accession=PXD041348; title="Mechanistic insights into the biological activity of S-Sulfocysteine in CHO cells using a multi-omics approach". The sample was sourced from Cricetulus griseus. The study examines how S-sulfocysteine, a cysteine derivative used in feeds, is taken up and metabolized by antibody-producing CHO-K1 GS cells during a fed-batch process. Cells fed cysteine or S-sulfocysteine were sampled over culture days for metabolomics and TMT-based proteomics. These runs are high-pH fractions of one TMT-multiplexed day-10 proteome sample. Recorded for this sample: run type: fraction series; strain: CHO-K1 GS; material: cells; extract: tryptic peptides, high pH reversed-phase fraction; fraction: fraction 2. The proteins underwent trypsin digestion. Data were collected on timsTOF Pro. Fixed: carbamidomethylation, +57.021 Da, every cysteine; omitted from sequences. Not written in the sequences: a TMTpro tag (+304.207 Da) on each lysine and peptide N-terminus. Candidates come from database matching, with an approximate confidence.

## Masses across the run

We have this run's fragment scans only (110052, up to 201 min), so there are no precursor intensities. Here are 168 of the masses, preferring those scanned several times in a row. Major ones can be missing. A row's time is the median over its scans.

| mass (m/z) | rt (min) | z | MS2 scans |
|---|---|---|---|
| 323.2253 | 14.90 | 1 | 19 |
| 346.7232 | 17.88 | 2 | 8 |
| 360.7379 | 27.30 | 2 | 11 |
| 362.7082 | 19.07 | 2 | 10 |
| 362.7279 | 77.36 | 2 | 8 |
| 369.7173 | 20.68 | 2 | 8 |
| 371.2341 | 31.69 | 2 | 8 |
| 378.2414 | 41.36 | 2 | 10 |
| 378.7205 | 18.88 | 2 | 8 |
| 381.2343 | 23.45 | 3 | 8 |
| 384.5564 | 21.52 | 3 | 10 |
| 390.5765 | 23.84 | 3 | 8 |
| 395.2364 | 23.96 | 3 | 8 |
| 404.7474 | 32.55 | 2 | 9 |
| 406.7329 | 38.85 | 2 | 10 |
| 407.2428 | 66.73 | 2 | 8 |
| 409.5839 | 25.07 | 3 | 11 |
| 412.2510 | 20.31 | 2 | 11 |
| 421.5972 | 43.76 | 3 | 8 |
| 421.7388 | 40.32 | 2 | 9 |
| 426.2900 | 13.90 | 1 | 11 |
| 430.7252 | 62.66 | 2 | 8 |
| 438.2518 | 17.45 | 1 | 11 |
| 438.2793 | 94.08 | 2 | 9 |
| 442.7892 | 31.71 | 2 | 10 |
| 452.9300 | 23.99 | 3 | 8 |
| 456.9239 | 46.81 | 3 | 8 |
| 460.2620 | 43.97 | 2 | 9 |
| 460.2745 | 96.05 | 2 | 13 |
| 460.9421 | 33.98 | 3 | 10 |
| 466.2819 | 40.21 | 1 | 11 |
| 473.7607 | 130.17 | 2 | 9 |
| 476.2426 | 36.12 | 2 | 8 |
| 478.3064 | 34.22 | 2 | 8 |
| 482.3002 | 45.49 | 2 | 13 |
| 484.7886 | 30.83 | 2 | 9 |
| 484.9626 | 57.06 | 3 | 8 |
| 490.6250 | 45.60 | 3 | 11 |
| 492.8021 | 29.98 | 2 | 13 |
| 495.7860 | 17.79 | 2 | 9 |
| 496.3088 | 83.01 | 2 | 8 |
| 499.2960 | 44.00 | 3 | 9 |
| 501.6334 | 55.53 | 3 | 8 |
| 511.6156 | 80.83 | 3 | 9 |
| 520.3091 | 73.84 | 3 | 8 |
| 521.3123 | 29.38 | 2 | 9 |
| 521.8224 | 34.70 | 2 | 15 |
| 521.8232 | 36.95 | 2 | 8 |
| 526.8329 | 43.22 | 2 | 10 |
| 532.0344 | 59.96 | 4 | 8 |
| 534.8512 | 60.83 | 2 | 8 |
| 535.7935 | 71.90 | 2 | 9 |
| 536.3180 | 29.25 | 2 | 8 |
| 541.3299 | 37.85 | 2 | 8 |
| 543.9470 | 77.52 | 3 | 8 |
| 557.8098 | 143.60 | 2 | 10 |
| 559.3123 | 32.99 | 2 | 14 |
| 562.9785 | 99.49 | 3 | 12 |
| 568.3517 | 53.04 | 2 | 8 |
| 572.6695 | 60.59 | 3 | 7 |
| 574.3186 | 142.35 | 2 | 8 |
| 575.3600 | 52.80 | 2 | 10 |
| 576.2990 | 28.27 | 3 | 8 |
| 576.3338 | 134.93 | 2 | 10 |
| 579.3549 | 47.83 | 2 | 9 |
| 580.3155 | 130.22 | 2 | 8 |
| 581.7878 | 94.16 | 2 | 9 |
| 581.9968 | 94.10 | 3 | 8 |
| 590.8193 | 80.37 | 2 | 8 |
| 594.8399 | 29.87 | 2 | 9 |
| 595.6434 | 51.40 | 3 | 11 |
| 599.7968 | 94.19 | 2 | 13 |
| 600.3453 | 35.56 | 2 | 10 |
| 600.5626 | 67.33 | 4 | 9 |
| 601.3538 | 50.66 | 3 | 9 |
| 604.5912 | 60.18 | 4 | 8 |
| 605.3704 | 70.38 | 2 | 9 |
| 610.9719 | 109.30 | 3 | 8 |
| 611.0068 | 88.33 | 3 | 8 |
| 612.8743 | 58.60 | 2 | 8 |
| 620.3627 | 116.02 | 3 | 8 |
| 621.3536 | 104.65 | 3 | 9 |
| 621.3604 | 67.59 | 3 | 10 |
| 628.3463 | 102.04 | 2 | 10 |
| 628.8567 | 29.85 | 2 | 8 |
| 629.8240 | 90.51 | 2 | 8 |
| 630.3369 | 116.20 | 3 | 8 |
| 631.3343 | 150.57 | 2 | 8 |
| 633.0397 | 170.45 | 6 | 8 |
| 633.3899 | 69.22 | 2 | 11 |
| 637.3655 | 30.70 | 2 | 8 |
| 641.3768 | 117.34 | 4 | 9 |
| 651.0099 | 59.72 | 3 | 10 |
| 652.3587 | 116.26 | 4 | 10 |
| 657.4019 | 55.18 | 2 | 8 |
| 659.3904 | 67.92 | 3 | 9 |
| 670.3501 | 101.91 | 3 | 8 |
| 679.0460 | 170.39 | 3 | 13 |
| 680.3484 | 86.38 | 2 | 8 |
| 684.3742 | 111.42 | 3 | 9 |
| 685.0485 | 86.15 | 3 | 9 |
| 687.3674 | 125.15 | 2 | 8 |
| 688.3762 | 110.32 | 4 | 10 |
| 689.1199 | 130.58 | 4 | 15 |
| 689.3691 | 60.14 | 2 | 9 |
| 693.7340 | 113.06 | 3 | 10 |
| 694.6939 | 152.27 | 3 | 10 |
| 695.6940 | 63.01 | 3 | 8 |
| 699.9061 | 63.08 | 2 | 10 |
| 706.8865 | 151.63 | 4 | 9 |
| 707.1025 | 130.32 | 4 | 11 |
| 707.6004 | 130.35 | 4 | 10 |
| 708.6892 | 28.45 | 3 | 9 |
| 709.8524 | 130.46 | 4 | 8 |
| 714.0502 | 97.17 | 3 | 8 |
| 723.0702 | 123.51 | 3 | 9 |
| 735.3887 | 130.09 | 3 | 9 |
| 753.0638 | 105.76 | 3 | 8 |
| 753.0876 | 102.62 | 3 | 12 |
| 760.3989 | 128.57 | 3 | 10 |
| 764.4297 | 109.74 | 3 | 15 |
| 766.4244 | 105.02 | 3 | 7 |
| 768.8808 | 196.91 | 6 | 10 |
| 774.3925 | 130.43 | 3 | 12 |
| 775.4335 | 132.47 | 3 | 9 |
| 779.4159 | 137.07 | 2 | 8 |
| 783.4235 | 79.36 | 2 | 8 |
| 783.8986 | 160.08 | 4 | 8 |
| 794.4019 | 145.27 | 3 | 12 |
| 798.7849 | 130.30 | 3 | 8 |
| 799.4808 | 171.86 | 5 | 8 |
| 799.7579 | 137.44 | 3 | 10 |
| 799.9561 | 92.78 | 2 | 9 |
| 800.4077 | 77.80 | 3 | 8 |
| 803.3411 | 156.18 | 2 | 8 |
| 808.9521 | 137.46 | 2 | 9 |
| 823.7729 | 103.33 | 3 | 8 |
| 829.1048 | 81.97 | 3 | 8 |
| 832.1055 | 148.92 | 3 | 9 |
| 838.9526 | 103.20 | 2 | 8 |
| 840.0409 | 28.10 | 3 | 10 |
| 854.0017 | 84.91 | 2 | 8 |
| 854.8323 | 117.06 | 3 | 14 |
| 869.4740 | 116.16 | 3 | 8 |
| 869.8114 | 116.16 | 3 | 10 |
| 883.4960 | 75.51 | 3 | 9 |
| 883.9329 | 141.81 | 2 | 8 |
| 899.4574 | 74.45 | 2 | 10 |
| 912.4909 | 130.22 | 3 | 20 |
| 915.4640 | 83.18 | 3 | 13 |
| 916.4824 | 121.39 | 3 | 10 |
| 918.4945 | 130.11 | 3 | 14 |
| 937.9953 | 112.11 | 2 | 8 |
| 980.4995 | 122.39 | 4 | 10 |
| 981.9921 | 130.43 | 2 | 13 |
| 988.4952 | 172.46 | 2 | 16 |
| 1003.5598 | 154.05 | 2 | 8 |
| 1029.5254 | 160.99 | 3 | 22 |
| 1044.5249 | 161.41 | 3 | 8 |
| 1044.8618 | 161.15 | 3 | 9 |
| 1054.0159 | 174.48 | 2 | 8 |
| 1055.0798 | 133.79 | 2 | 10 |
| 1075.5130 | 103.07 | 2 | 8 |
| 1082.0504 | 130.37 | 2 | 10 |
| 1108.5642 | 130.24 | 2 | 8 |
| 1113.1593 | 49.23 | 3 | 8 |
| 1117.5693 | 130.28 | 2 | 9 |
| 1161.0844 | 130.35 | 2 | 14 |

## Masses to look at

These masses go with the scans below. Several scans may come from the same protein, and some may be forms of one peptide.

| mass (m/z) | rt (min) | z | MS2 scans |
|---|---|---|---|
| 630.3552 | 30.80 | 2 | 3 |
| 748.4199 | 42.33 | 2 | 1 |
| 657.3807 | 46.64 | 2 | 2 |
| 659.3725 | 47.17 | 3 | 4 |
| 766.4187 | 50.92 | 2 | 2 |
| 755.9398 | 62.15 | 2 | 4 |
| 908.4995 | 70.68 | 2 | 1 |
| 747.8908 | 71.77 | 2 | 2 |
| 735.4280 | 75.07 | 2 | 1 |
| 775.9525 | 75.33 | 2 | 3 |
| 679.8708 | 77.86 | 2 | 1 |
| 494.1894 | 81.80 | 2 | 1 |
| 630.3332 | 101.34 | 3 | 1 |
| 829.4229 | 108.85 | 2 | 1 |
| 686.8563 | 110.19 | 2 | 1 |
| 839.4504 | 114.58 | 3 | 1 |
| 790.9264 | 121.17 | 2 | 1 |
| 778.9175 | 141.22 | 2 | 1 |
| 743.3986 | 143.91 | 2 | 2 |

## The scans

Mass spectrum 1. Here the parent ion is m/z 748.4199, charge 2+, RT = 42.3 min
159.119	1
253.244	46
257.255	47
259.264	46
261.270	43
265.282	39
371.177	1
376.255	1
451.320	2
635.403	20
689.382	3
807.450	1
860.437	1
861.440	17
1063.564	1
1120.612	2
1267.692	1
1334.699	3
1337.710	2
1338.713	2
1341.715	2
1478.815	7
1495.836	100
Assignments: 451.320: y1+ +K | 635.403: y3+ +PS | 807.450: y5+ +GD | 1063.564: y7+ +QQ | 1120.612: y8+ +G | 376.255: b1+ +A | 689.382: b4+ +GQQ | 861.440: b6+ +GD | 1495.836: parent+
First choice: AGQQGDPSK
Estimated probability: 90%
Also possible: none
Protein: Fanconi anemia group I protein isoform X1 (Fanci, A0A8C2MN62)

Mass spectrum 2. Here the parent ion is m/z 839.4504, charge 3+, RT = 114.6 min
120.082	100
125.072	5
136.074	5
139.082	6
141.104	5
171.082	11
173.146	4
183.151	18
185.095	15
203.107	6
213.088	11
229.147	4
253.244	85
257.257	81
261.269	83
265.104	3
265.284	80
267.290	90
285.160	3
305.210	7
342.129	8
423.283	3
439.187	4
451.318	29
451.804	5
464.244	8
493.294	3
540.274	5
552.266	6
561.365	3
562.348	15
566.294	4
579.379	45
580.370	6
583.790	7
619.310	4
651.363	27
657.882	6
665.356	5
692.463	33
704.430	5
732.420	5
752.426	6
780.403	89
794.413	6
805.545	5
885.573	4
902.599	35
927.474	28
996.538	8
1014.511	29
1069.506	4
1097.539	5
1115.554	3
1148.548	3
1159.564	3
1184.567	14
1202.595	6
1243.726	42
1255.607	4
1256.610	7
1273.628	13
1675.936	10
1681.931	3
Assignments: 451.318: y1+ +K | 579.379: y2+ +Q | 692.463: y3+ +L | 805.545: y4+ +L | 902.599: y5+ +P | 451.804: y5++ | 1243.726: y8+ +PDE | 657.882: y9++ +A | 493.294: b2+ +TS | 651.363: b4+ +SA | 780.403: b5+ +E | 927.474: b6+ +F | 1014.511: b7+ +S | 1115.554: b8+ +T | 1202.595: b9+ +S | 1273.628: b10+ +A | 561.365: y2-H2O+ | 562.348: y2-NH3+ | 885.573: y5-NH3+ | 1097.539: b8-H2O+ | 1184.567: b9-H2O+ | 1255.607: b10-H2O+ | 213.088: int. PD | 342.129: int. PDE | 552.266: int. PDEPL | 120.082: immonium F
First choice: TSSAEFSTSAPDEPLLQK
Estimated probability: 99%
Also possible: none
Protein: protein kinase C (I79_005202, G3H4J9)

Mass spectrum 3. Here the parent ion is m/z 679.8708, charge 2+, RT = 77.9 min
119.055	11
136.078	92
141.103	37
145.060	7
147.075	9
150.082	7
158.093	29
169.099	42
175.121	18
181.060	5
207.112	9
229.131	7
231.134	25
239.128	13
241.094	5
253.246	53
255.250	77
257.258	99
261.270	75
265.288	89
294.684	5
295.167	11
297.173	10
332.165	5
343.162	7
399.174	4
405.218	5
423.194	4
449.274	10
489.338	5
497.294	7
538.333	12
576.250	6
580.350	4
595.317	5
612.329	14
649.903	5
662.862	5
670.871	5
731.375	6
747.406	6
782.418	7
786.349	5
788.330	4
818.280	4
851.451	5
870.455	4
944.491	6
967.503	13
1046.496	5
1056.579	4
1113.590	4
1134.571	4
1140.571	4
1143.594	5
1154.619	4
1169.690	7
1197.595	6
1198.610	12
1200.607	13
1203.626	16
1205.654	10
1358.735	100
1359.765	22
Assignments: 175.121: y1+ +R | 747.406: y7+ | 967.503: y9+ +GY | 449.274: b2+ +SG | 612.329: b3+ +Y | 1056.579: b7+ | 1113.590: b8+ +G | 158.093: y1-NH3+ | 229.131: y2-NH3+ | 670.871: parent-H2O++ | 1358.735: parent+ | 136.078: immonium Y
First choice: SGYPAYLGAR
Estimated probability: 80%
Also possible: none
Protein: V-type proton ATPase catalytic subunit A (Atp6v1a, G3H066), if the peptide is right

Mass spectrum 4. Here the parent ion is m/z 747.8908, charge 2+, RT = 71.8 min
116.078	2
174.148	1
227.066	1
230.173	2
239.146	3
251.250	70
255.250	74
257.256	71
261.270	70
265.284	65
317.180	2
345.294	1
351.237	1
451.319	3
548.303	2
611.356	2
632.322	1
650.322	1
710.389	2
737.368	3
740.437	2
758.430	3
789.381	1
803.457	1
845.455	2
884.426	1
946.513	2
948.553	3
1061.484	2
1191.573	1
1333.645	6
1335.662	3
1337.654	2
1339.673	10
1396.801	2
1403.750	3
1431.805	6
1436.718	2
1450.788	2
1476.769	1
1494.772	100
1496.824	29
Assignments: 451.319: y1+ +K | 611.356: y2+ +C | 758.430: y3+ +F | 845.455: y4+ +S | 946.513: y5+ +T | 650.322: b3+ +EDT | 737.368: b4+ +S | 884.426: b5+ +F | 632.322: b3-H2O+
First choice: EDTSFCK
Estimated probability: 90%
Also possible: none
Protein: Fanconi anemia group I protein isoform X1 (Fanci, A0A8C2MN62)

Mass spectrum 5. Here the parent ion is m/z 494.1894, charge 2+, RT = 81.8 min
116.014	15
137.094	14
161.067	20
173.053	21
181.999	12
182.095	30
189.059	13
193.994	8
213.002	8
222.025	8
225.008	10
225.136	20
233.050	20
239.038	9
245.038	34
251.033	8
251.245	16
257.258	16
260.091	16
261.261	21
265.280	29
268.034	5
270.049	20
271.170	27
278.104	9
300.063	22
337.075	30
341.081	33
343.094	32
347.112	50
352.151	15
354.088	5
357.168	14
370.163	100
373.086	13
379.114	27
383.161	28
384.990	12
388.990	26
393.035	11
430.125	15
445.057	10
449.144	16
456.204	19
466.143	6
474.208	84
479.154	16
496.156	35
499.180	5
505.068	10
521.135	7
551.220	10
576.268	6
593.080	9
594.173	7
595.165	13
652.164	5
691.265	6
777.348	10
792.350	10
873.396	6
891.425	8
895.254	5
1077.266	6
Assignments: no assignments
First choice: unassigned

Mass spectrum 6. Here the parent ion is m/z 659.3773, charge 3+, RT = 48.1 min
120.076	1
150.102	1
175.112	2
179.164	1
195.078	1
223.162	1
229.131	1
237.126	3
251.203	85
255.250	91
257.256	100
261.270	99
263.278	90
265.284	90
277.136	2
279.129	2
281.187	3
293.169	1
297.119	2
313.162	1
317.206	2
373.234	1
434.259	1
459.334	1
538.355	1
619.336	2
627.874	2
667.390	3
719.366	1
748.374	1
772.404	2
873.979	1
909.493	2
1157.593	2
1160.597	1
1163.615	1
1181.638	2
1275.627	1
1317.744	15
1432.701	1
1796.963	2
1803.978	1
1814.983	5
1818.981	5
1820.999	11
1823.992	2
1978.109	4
Assignments: 538.355: y2+ +SK | 667.390: y3+ +E | 434.259: b1+ +E | 619.336: b3+ +GQ | 748.374: b4+ +E
First choice: EGQEKEESK
Estimated probability: 90%
Also possible: none
Protein: 26S proteasome non-ATPase regulatory subunit 7 (H671_3g9708, A0A061IC12)

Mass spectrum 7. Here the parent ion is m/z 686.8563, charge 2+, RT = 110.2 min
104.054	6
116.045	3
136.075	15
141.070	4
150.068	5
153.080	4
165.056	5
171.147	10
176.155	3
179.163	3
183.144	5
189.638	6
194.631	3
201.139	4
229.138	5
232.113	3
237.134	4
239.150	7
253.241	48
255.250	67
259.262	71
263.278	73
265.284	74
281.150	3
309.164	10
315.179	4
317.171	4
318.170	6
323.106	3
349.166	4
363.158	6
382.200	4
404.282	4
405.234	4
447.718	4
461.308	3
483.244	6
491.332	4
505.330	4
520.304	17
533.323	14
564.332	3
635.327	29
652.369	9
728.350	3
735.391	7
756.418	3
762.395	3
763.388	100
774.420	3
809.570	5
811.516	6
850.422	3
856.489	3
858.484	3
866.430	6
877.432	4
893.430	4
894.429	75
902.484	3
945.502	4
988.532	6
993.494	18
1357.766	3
Assignments: 281.150: y2+ +VY | 520.304: b2+ +TN | 635.327: b3+ +D | 763.388: b4+ +Q | 894.429: b5+ +M | 993.494: b6+ +V | 735.391: a4+ | 866.430: a5+ | 104.054: immonium M | 136.075: immonium Y
First choice: TNDQMVVVY
Estimated probability: 99%
Also possible: none
Protein: 26S proteasome non-ATPase regulatory subunit 7 (H671_3g9708, A0A061IC12)

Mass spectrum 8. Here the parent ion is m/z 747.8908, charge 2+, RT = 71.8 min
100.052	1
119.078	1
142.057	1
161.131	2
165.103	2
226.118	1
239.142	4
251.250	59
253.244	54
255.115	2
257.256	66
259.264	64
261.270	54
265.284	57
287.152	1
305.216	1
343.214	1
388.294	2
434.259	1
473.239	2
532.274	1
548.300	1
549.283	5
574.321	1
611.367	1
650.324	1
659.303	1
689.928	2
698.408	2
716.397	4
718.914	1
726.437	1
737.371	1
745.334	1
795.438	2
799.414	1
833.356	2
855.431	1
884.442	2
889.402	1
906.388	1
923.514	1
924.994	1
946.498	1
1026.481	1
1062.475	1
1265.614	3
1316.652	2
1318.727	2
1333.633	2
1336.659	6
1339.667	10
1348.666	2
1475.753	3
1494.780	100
The same precursor as scan 4 and at about the same time. Shared peaks include scan 4's b3+, b4+, b5+ and y5+.
Assignments: 946.498: y5+ | 434.259: b1+ +E | 549.283: b2+ +D | 650.324: b3+ +T | 737.371: b4+ +S | 884.442: b5+ +F | 1494.780: parent+ | 305.216: whole tag
First choice: EDTSFCK
Estimated probability: 90%
Also possible: none
Protein: Fanconi anemia group I protein isoform X1 (Fanci, A0A8C2MN62)

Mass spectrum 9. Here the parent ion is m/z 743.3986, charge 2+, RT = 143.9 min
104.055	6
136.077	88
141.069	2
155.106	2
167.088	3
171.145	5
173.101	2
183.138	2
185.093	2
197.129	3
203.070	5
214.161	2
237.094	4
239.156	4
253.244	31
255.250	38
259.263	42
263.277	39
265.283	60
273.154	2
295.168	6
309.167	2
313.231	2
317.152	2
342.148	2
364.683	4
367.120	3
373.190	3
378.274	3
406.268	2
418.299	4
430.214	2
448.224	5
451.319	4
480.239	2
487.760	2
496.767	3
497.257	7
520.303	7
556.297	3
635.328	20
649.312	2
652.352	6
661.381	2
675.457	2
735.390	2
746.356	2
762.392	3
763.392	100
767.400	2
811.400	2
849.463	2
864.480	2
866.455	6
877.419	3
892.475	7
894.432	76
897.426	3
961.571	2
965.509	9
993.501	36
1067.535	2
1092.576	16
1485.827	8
Compared with scan 7, the neutral mass is about 113.08 Da heavier. The peaks in common include that scan's b2+, b3+, b4+, b5+ and b6+.
Assignments: 295.168: y2+ +YL | 406.268: b1+ +T | 520.303: b2+ +N | 635.328: b3+ +D | 763.392: b4+ +Q | 894.432: b5+ +M | 993.501: b6+ +V | 1092.576: b7+ +V | 746.356: b4-NH3+ | 877.419: b5-NH3+ | 378.274: a1+ | 965.509: a6+ | 104.055: immonium M | 136.077: immonium Y
First choice: TNDQMVVVYL
Estimated probability: 99%
Also possible: none
Protein: 26S proteasome non-ATPase regulatory subunit 7 (H671_3g9708, A0A061IC12)

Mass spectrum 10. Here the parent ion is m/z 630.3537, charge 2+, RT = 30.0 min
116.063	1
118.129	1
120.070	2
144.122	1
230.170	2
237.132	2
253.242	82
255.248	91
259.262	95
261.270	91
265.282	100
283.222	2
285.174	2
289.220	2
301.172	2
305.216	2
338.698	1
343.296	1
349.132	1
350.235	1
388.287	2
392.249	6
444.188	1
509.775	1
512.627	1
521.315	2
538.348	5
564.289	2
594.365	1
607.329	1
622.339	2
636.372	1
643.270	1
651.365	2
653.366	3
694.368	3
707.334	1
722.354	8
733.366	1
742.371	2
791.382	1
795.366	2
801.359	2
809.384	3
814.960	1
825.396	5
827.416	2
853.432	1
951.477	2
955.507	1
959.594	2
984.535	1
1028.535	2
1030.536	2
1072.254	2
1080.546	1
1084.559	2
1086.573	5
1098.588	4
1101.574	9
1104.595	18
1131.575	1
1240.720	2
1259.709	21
Assignments: no assignments
First choice: not identified

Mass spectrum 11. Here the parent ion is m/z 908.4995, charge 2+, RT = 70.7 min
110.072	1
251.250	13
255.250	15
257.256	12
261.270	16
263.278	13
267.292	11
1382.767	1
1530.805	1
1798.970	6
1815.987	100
Assignments: 1815.987: parent+
First choice: SSVNQETLSDK
Estimated probability: 60%
Also possible: none
Protein: Fanconi anemia group I protein isoform X1 (Fanci, A0A8C2MN62), if the peptide is right

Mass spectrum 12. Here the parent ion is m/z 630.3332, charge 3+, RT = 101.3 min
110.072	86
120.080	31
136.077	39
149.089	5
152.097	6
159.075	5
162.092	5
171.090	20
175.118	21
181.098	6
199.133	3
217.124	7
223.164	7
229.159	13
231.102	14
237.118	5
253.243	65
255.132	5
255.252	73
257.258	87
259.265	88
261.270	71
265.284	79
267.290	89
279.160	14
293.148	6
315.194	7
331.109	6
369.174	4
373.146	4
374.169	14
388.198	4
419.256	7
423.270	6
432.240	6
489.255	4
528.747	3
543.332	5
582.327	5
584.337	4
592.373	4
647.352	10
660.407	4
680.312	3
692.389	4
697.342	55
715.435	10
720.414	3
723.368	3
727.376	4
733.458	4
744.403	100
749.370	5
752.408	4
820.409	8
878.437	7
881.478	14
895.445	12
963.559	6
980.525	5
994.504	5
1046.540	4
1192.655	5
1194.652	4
Assignments: 175.118: y1+ +R | 647.352: y5+ | 744.403: y6+ +P | 881.478: y7+ +H | 1192.655: y10+ +PTL | 419.256: b1+ +N | 582.327: b2+ +Y | 697.342: b3+ +D | 895.445: b5+ +PT | 727.376: y6-NH3+ | 489.255: y8-NH3++ | 680.312: b3-NH3+ | 878.437: b5-NH3+ | 374.169: int. PFE | 110.072: immonium H | 120.080: immonium F | 136.077: immonium Y
First choice: NYDPTLHPFEVPR
Estimated probability: 99%
Also possible: none
Protein: DDB1- and CUL4-associated factor 13 (Dcaf13, A0A8C2MZ60)

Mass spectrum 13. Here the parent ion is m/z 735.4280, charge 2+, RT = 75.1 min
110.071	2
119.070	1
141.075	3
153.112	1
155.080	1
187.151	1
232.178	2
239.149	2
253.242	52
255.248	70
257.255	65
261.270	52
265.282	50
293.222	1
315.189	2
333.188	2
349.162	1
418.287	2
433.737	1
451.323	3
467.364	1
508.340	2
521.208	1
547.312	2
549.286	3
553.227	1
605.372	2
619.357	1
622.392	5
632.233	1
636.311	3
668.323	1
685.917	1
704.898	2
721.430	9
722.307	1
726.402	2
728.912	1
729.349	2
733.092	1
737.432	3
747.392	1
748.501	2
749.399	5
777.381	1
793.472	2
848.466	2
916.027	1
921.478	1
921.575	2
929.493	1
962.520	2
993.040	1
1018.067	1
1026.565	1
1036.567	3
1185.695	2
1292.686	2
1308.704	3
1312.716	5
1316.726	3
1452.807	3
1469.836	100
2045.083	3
Assignments: 451.323: y1+ +K | 508.340: y2+ +G | 622.392: y3+ +N | 921.575: y6+ +SLV | 549.286: b2+ +ED | 636.311: b3+ +S | 749.399: b4+ +L | 848.466: b5+ +V | 962.520: b6+ +N
First choice: EDSLVNGK
Estimated probability: 90%
Also possible: none
Protein: Fanconi anemia group I protein isoform X1 (Fanci, A0A8C2MN62)

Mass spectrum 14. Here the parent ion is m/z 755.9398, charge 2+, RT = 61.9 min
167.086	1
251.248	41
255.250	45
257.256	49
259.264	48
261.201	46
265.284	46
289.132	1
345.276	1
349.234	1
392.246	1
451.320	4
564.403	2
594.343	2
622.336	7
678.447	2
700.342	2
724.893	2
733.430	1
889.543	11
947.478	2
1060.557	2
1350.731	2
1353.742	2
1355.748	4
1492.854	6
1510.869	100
Assignments: 451.320: y1+ +K | 564.403: y2+ +L | 678.447: y3+ +N | 889.543: y5+ +PN | 392.246: b1+ +S | 622.336: b3+ +TE | 947.478: b6+ +PNN | 1060.557: b7+ +L | 594.343: a3+ | 1510.869: parent+
First choice: STEPNNLK
Estimated probability: 80%
Also possible: none
Protein: Large ribosomal subunit protein eL28 (Rpl28, A0A061HU34), if the peptide is right

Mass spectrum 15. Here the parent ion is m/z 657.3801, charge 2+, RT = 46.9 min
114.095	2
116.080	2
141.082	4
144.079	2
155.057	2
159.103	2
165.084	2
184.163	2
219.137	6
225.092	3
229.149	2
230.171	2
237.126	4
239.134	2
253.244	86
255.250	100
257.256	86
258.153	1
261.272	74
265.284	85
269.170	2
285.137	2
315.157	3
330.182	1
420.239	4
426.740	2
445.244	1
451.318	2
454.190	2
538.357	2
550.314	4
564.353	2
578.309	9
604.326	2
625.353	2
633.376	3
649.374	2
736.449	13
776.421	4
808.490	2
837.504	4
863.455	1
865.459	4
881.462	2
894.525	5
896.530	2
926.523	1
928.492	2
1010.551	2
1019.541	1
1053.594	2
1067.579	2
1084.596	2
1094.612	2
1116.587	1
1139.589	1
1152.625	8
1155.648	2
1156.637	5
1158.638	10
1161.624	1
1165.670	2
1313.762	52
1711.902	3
Assignments: 451.318: y1+ +K | 538.357: y2+ +S | 736.449: y4+ +PT | 837.504: y5+ +T | 894.525: y6+ +G | 420.239: b1+ +D | 578.309: b3+ +GT | 776.421: b5+ +PT | 863.455: b6+ +S | 550.314: a3+ | 1313.762: parent+
First choice: DGTPTSK
Estimated probability: 55%
Also possible: none
Protein: 26S proteasome non-ATPase regulatory subunit 7 (H671_3g9708, A0A061IC12), if the peptide is right

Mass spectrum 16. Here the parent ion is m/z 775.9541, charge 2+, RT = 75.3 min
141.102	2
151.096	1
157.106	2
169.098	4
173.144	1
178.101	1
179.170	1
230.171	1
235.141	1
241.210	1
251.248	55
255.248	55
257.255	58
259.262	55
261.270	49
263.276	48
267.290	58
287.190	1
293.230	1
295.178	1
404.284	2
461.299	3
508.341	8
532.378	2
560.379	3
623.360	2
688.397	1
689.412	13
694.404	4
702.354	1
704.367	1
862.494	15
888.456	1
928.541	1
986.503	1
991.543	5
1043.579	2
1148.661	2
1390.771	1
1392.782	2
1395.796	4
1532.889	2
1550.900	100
Assignments: 508.341: y2+ +GK | 623.360: y3+ +D | 694.404: y4+ +A | 862.494: y6+ +PA | 991.543: y7+ +E | 404.284: b1+ +V | 461.299: b2+ +G | 560.379: b3+ +V | 689.412: b4+ +E | 928.541: b7+ +PAA | 1043.579: b8+ +D | 532.378: a3+ | 1550.900: parent+
First choice: VGVEPAADGK
Estimated probability: 90%
Also possible: none
Protein: Large ribosomal subunit protein eL28 (Rpl28, A0A061HU34)

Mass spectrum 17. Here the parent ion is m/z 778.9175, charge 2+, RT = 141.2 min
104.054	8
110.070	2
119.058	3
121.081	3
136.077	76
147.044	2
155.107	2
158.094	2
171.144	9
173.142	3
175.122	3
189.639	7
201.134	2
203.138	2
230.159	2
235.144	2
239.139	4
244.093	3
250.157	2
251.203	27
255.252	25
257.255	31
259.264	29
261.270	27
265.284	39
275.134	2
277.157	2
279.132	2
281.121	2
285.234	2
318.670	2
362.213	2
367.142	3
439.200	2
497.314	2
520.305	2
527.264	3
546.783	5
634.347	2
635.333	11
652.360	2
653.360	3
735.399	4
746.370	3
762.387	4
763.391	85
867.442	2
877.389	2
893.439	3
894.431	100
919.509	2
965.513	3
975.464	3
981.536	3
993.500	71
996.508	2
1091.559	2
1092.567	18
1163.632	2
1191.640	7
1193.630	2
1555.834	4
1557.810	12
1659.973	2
Relative to scan 9, this peptide measures about 71.04 Da heavier. Recurring here: scan 9's b2+, b3+, b4+, b5+, b6+ and b7+.
Assignments: 203.138: y2+ +LA | 520.305: b2+ +TN | 635.333: b3+ +D | 763.391: b4+ +Q | 894.431: b5+ +M | 993.500: b6+ +V | 1092.567: b7+ +V | 1191.640: b8+ +V | 746.370: b4-NH3+ | 735.399: a4+ | 244.093: int. DQ | 277.157: int. YL | 104.054: immonium M | 136.077: immonium Y
First choice: TNDQMVVVYLA
Estimated probability: 99%
Also possible: none
Protein: 26S proteasome non-ATPase regulatory subunit 7 (H671_3g9708, A0A061IC12)

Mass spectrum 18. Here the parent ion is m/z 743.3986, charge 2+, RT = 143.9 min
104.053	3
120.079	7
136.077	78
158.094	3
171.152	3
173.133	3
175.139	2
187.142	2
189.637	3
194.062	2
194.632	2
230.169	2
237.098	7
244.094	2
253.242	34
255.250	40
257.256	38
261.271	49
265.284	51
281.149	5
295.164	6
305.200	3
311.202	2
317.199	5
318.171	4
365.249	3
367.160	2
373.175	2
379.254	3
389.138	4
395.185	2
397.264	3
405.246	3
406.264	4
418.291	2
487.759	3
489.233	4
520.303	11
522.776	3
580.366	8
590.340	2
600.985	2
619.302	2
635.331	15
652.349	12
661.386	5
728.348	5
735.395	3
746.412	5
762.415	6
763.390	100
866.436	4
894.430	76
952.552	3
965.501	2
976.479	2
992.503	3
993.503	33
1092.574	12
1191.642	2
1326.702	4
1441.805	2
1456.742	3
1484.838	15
Same precursor as scan 9 and at about the same time. Shared peaks include scan 9's b1+, b2+, b3+, b4+, b5+, b6+, b7+ and y2+.
Assignments: 295.164: y2+ +YL | 406.264: b1+ +T | 520.303: b2+ +N | 635.331: b3+ +D | 763.390: b4+ +Q | 894.430: b5+ +M | 993.503: b6+ +V | 1092.574: b7+ +V | 1191.642: b8+ +V | 976.479: b6-NH3+ | 735.395: a4+ | 866.436: a5+ | 965.501: a6+ | 244.094: int. DQ | 104.053: immonium M | 136.077: immonium Y
First choice: TNDQMVVVYL
Estimated probability: 99%
Also possible: none
Protein: 26S proteasome non-ATPase regulatory subunit 7 (H671_3g9708, A0A061IC12)

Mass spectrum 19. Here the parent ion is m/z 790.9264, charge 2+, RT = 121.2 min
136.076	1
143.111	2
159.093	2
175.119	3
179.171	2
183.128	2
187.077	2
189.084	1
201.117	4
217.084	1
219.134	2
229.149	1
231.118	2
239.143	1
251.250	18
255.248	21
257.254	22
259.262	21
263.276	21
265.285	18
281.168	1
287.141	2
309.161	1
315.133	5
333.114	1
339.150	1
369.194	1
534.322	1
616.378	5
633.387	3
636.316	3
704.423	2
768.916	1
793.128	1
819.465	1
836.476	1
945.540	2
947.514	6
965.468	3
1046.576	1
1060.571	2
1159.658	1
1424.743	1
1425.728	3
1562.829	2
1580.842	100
Assignments: 175.119: y1+ +R | 616.378: y5+ | 945.540: y8+ +LTD | 1060.571: y9+ +D | 636.316: b3+ +TDD | 965.468: b6+ +LTD | 1580.842: parent+
First choice: TDDLTDLLQSR
Estimated probability: 90%
Also possible: none
Protein: Fanconi anemia group I protein isoform X1 (Fanci, A0A8C2MN62)

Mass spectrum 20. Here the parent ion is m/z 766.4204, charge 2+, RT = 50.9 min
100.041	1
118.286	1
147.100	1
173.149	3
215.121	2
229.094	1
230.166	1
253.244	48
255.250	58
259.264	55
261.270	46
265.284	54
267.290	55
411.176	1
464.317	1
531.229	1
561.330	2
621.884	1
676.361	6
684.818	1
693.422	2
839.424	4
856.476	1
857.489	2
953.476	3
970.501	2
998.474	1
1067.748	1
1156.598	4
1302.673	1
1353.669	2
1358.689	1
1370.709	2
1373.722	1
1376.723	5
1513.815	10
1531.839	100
Assignments: 693.422: y3+ +NQK | 856.476: y4+ +Y | 1156.598: y7+ +AND | 561.330: b3+ +AAN | 676.361: b4+ +D | 839.424: b5+ +Y | 953.476: b6+ +N | 1531.839: parent+
First choice: AANDYNQK
Estimated probability: 90%
Also possible: none
Protein: DDB1- and CUL4-associated factor 13 (Dcaf13, A0A8C2MZ60)

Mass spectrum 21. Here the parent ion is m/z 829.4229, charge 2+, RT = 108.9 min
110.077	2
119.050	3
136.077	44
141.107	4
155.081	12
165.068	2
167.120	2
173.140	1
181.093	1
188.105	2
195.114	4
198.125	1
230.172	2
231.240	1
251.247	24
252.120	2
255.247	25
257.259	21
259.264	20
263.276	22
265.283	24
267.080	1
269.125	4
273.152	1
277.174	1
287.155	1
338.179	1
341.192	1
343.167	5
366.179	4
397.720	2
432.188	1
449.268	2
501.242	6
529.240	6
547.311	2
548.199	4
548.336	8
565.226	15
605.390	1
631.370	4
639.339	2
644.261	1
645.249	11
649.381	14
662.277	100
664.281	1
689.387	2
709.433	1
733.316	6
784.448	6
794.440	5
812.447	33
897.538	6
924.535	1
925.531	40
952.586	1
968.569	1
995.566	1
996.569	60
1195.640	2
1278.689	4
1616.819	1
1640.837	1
Assignments: 565.226: y5+ | 662.277: y6+ +P | 733.316: y7+ +A | 449.268: b2+ +GS | 548.336: b3+ +V | 649.381: b4+ +T | 812.447: b5+ +Y | 925.531: b6+ +I | 996.569: b7+ +A | 548.199: y5-NH3+ | 644.261: y6-H2O+ | 645.249: y6-NH3+ | 631.370: b4-H2O+ | 794.440: b5-H2O+ | 784.448: a5+ | 897.538: a6+ | 968.569: a7+ | 155.081: int. PG | 195.114: int. PP | 269.125: int. PGN | 366.179: int. PPGN | 432.188: int. PGNY | 529.240: int. PPGNY | 136.077: immonium Y
First choice: GSVTYIAPPGNYD
Estimated probability: 99%
Also possible: none
Protein: V-type proton ATPase catalytic subunit A (Atp6v1a, G3H066)

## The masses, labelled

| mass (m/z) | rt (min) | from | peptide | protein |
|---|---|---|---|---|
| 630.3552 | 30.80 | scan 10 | unassigned | - |
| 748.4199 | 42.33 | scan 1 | AGQQGDPSK | Fanci |
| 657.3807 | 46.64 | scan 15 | DGTPTSK (uncertain) | 26S proteasome non-ATPase regulatory subunit 7 (A0A061IC12), if the peptide is right |
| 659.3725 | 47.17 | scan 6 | EGQEKEESK | 26S proteasome non-ATPase regulatory subunit 7 (A0A061IC12) |
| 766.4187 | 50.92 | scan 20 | AANDYNQK | Dcaf13 |
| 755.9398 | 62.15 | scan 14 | STEPNNLK (uncertain) | Rpl28, if the peptide is right |
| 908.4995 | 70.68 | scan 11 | SSVNQETLSDK (uncertain) | Fanci, if the peptide is right |
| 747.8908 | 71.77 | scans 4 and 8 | EDTSFCK | Fanci |
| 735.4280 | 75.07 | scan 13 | EDSLVNGK | Fanci |
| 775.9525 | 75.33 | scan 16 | VGVEPAADGK | Rpl28 |
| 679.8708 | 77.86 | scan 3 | SGYPAYLGAR (uncertain) | Atp6v1a, if the peptide is right |
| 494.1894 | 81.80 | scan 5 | unassigned | - |
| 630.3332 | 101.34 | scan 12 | NYDPTLHPFEVPR | Dcaf13 |
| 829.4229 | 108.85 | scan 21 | GSVTYIAPPGNYD | Atp6v1a |
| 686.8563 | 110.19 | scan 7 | TNDQMVVVY | 26S proteasome non-ATPase regulatory subunit 7 (A0A061IC12) |
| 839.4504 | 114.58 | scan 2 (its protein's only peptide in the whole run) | TSSAEFSTSAPDEPLLQK | protein kinase C (G3H4J9) (rests on one peptide) |
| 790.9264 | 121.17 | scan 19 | TDDLTDLLQSR | Fanci |
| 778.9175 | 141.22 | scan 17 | TNDQMVVVYLA | 26S proteasome non-ATPase regulatory subunit 7 (A0A061IC12) |
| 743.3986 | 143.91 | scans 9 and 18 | TNDQMVVVYL | 26S proteasome non-ATPase regulatory subunit 7 (A0A061IC12) |

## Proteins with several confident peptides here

- Scans 1, 4, 8, 13 and 19: 4 peptides of Fanconi anemia group I protein isoform X1 (Fanci, A0A8C2MN62). These scans cover residues 26-36, 118-125, 295-303 and 1017-1023 of its 1330 residues. Scan 11 may belong here too.
- Scans 6, 7, 9, 17 and 18: 4 peptides of 26S proteasome non-ATPase regulatory subunit 7 (H671_3g9708, A0A061IC12). These scans cover residues 274-284 and 310-318 of its 341 residues. Scan 15 may belong here too.
- Scans 12 and 20: 2 peptides of DDB1- and CUL4-associated factor 13 (Dcaf13, A0A8C2MZ60). These scans cover residues 27-39 and 369-376 of its 445 residues.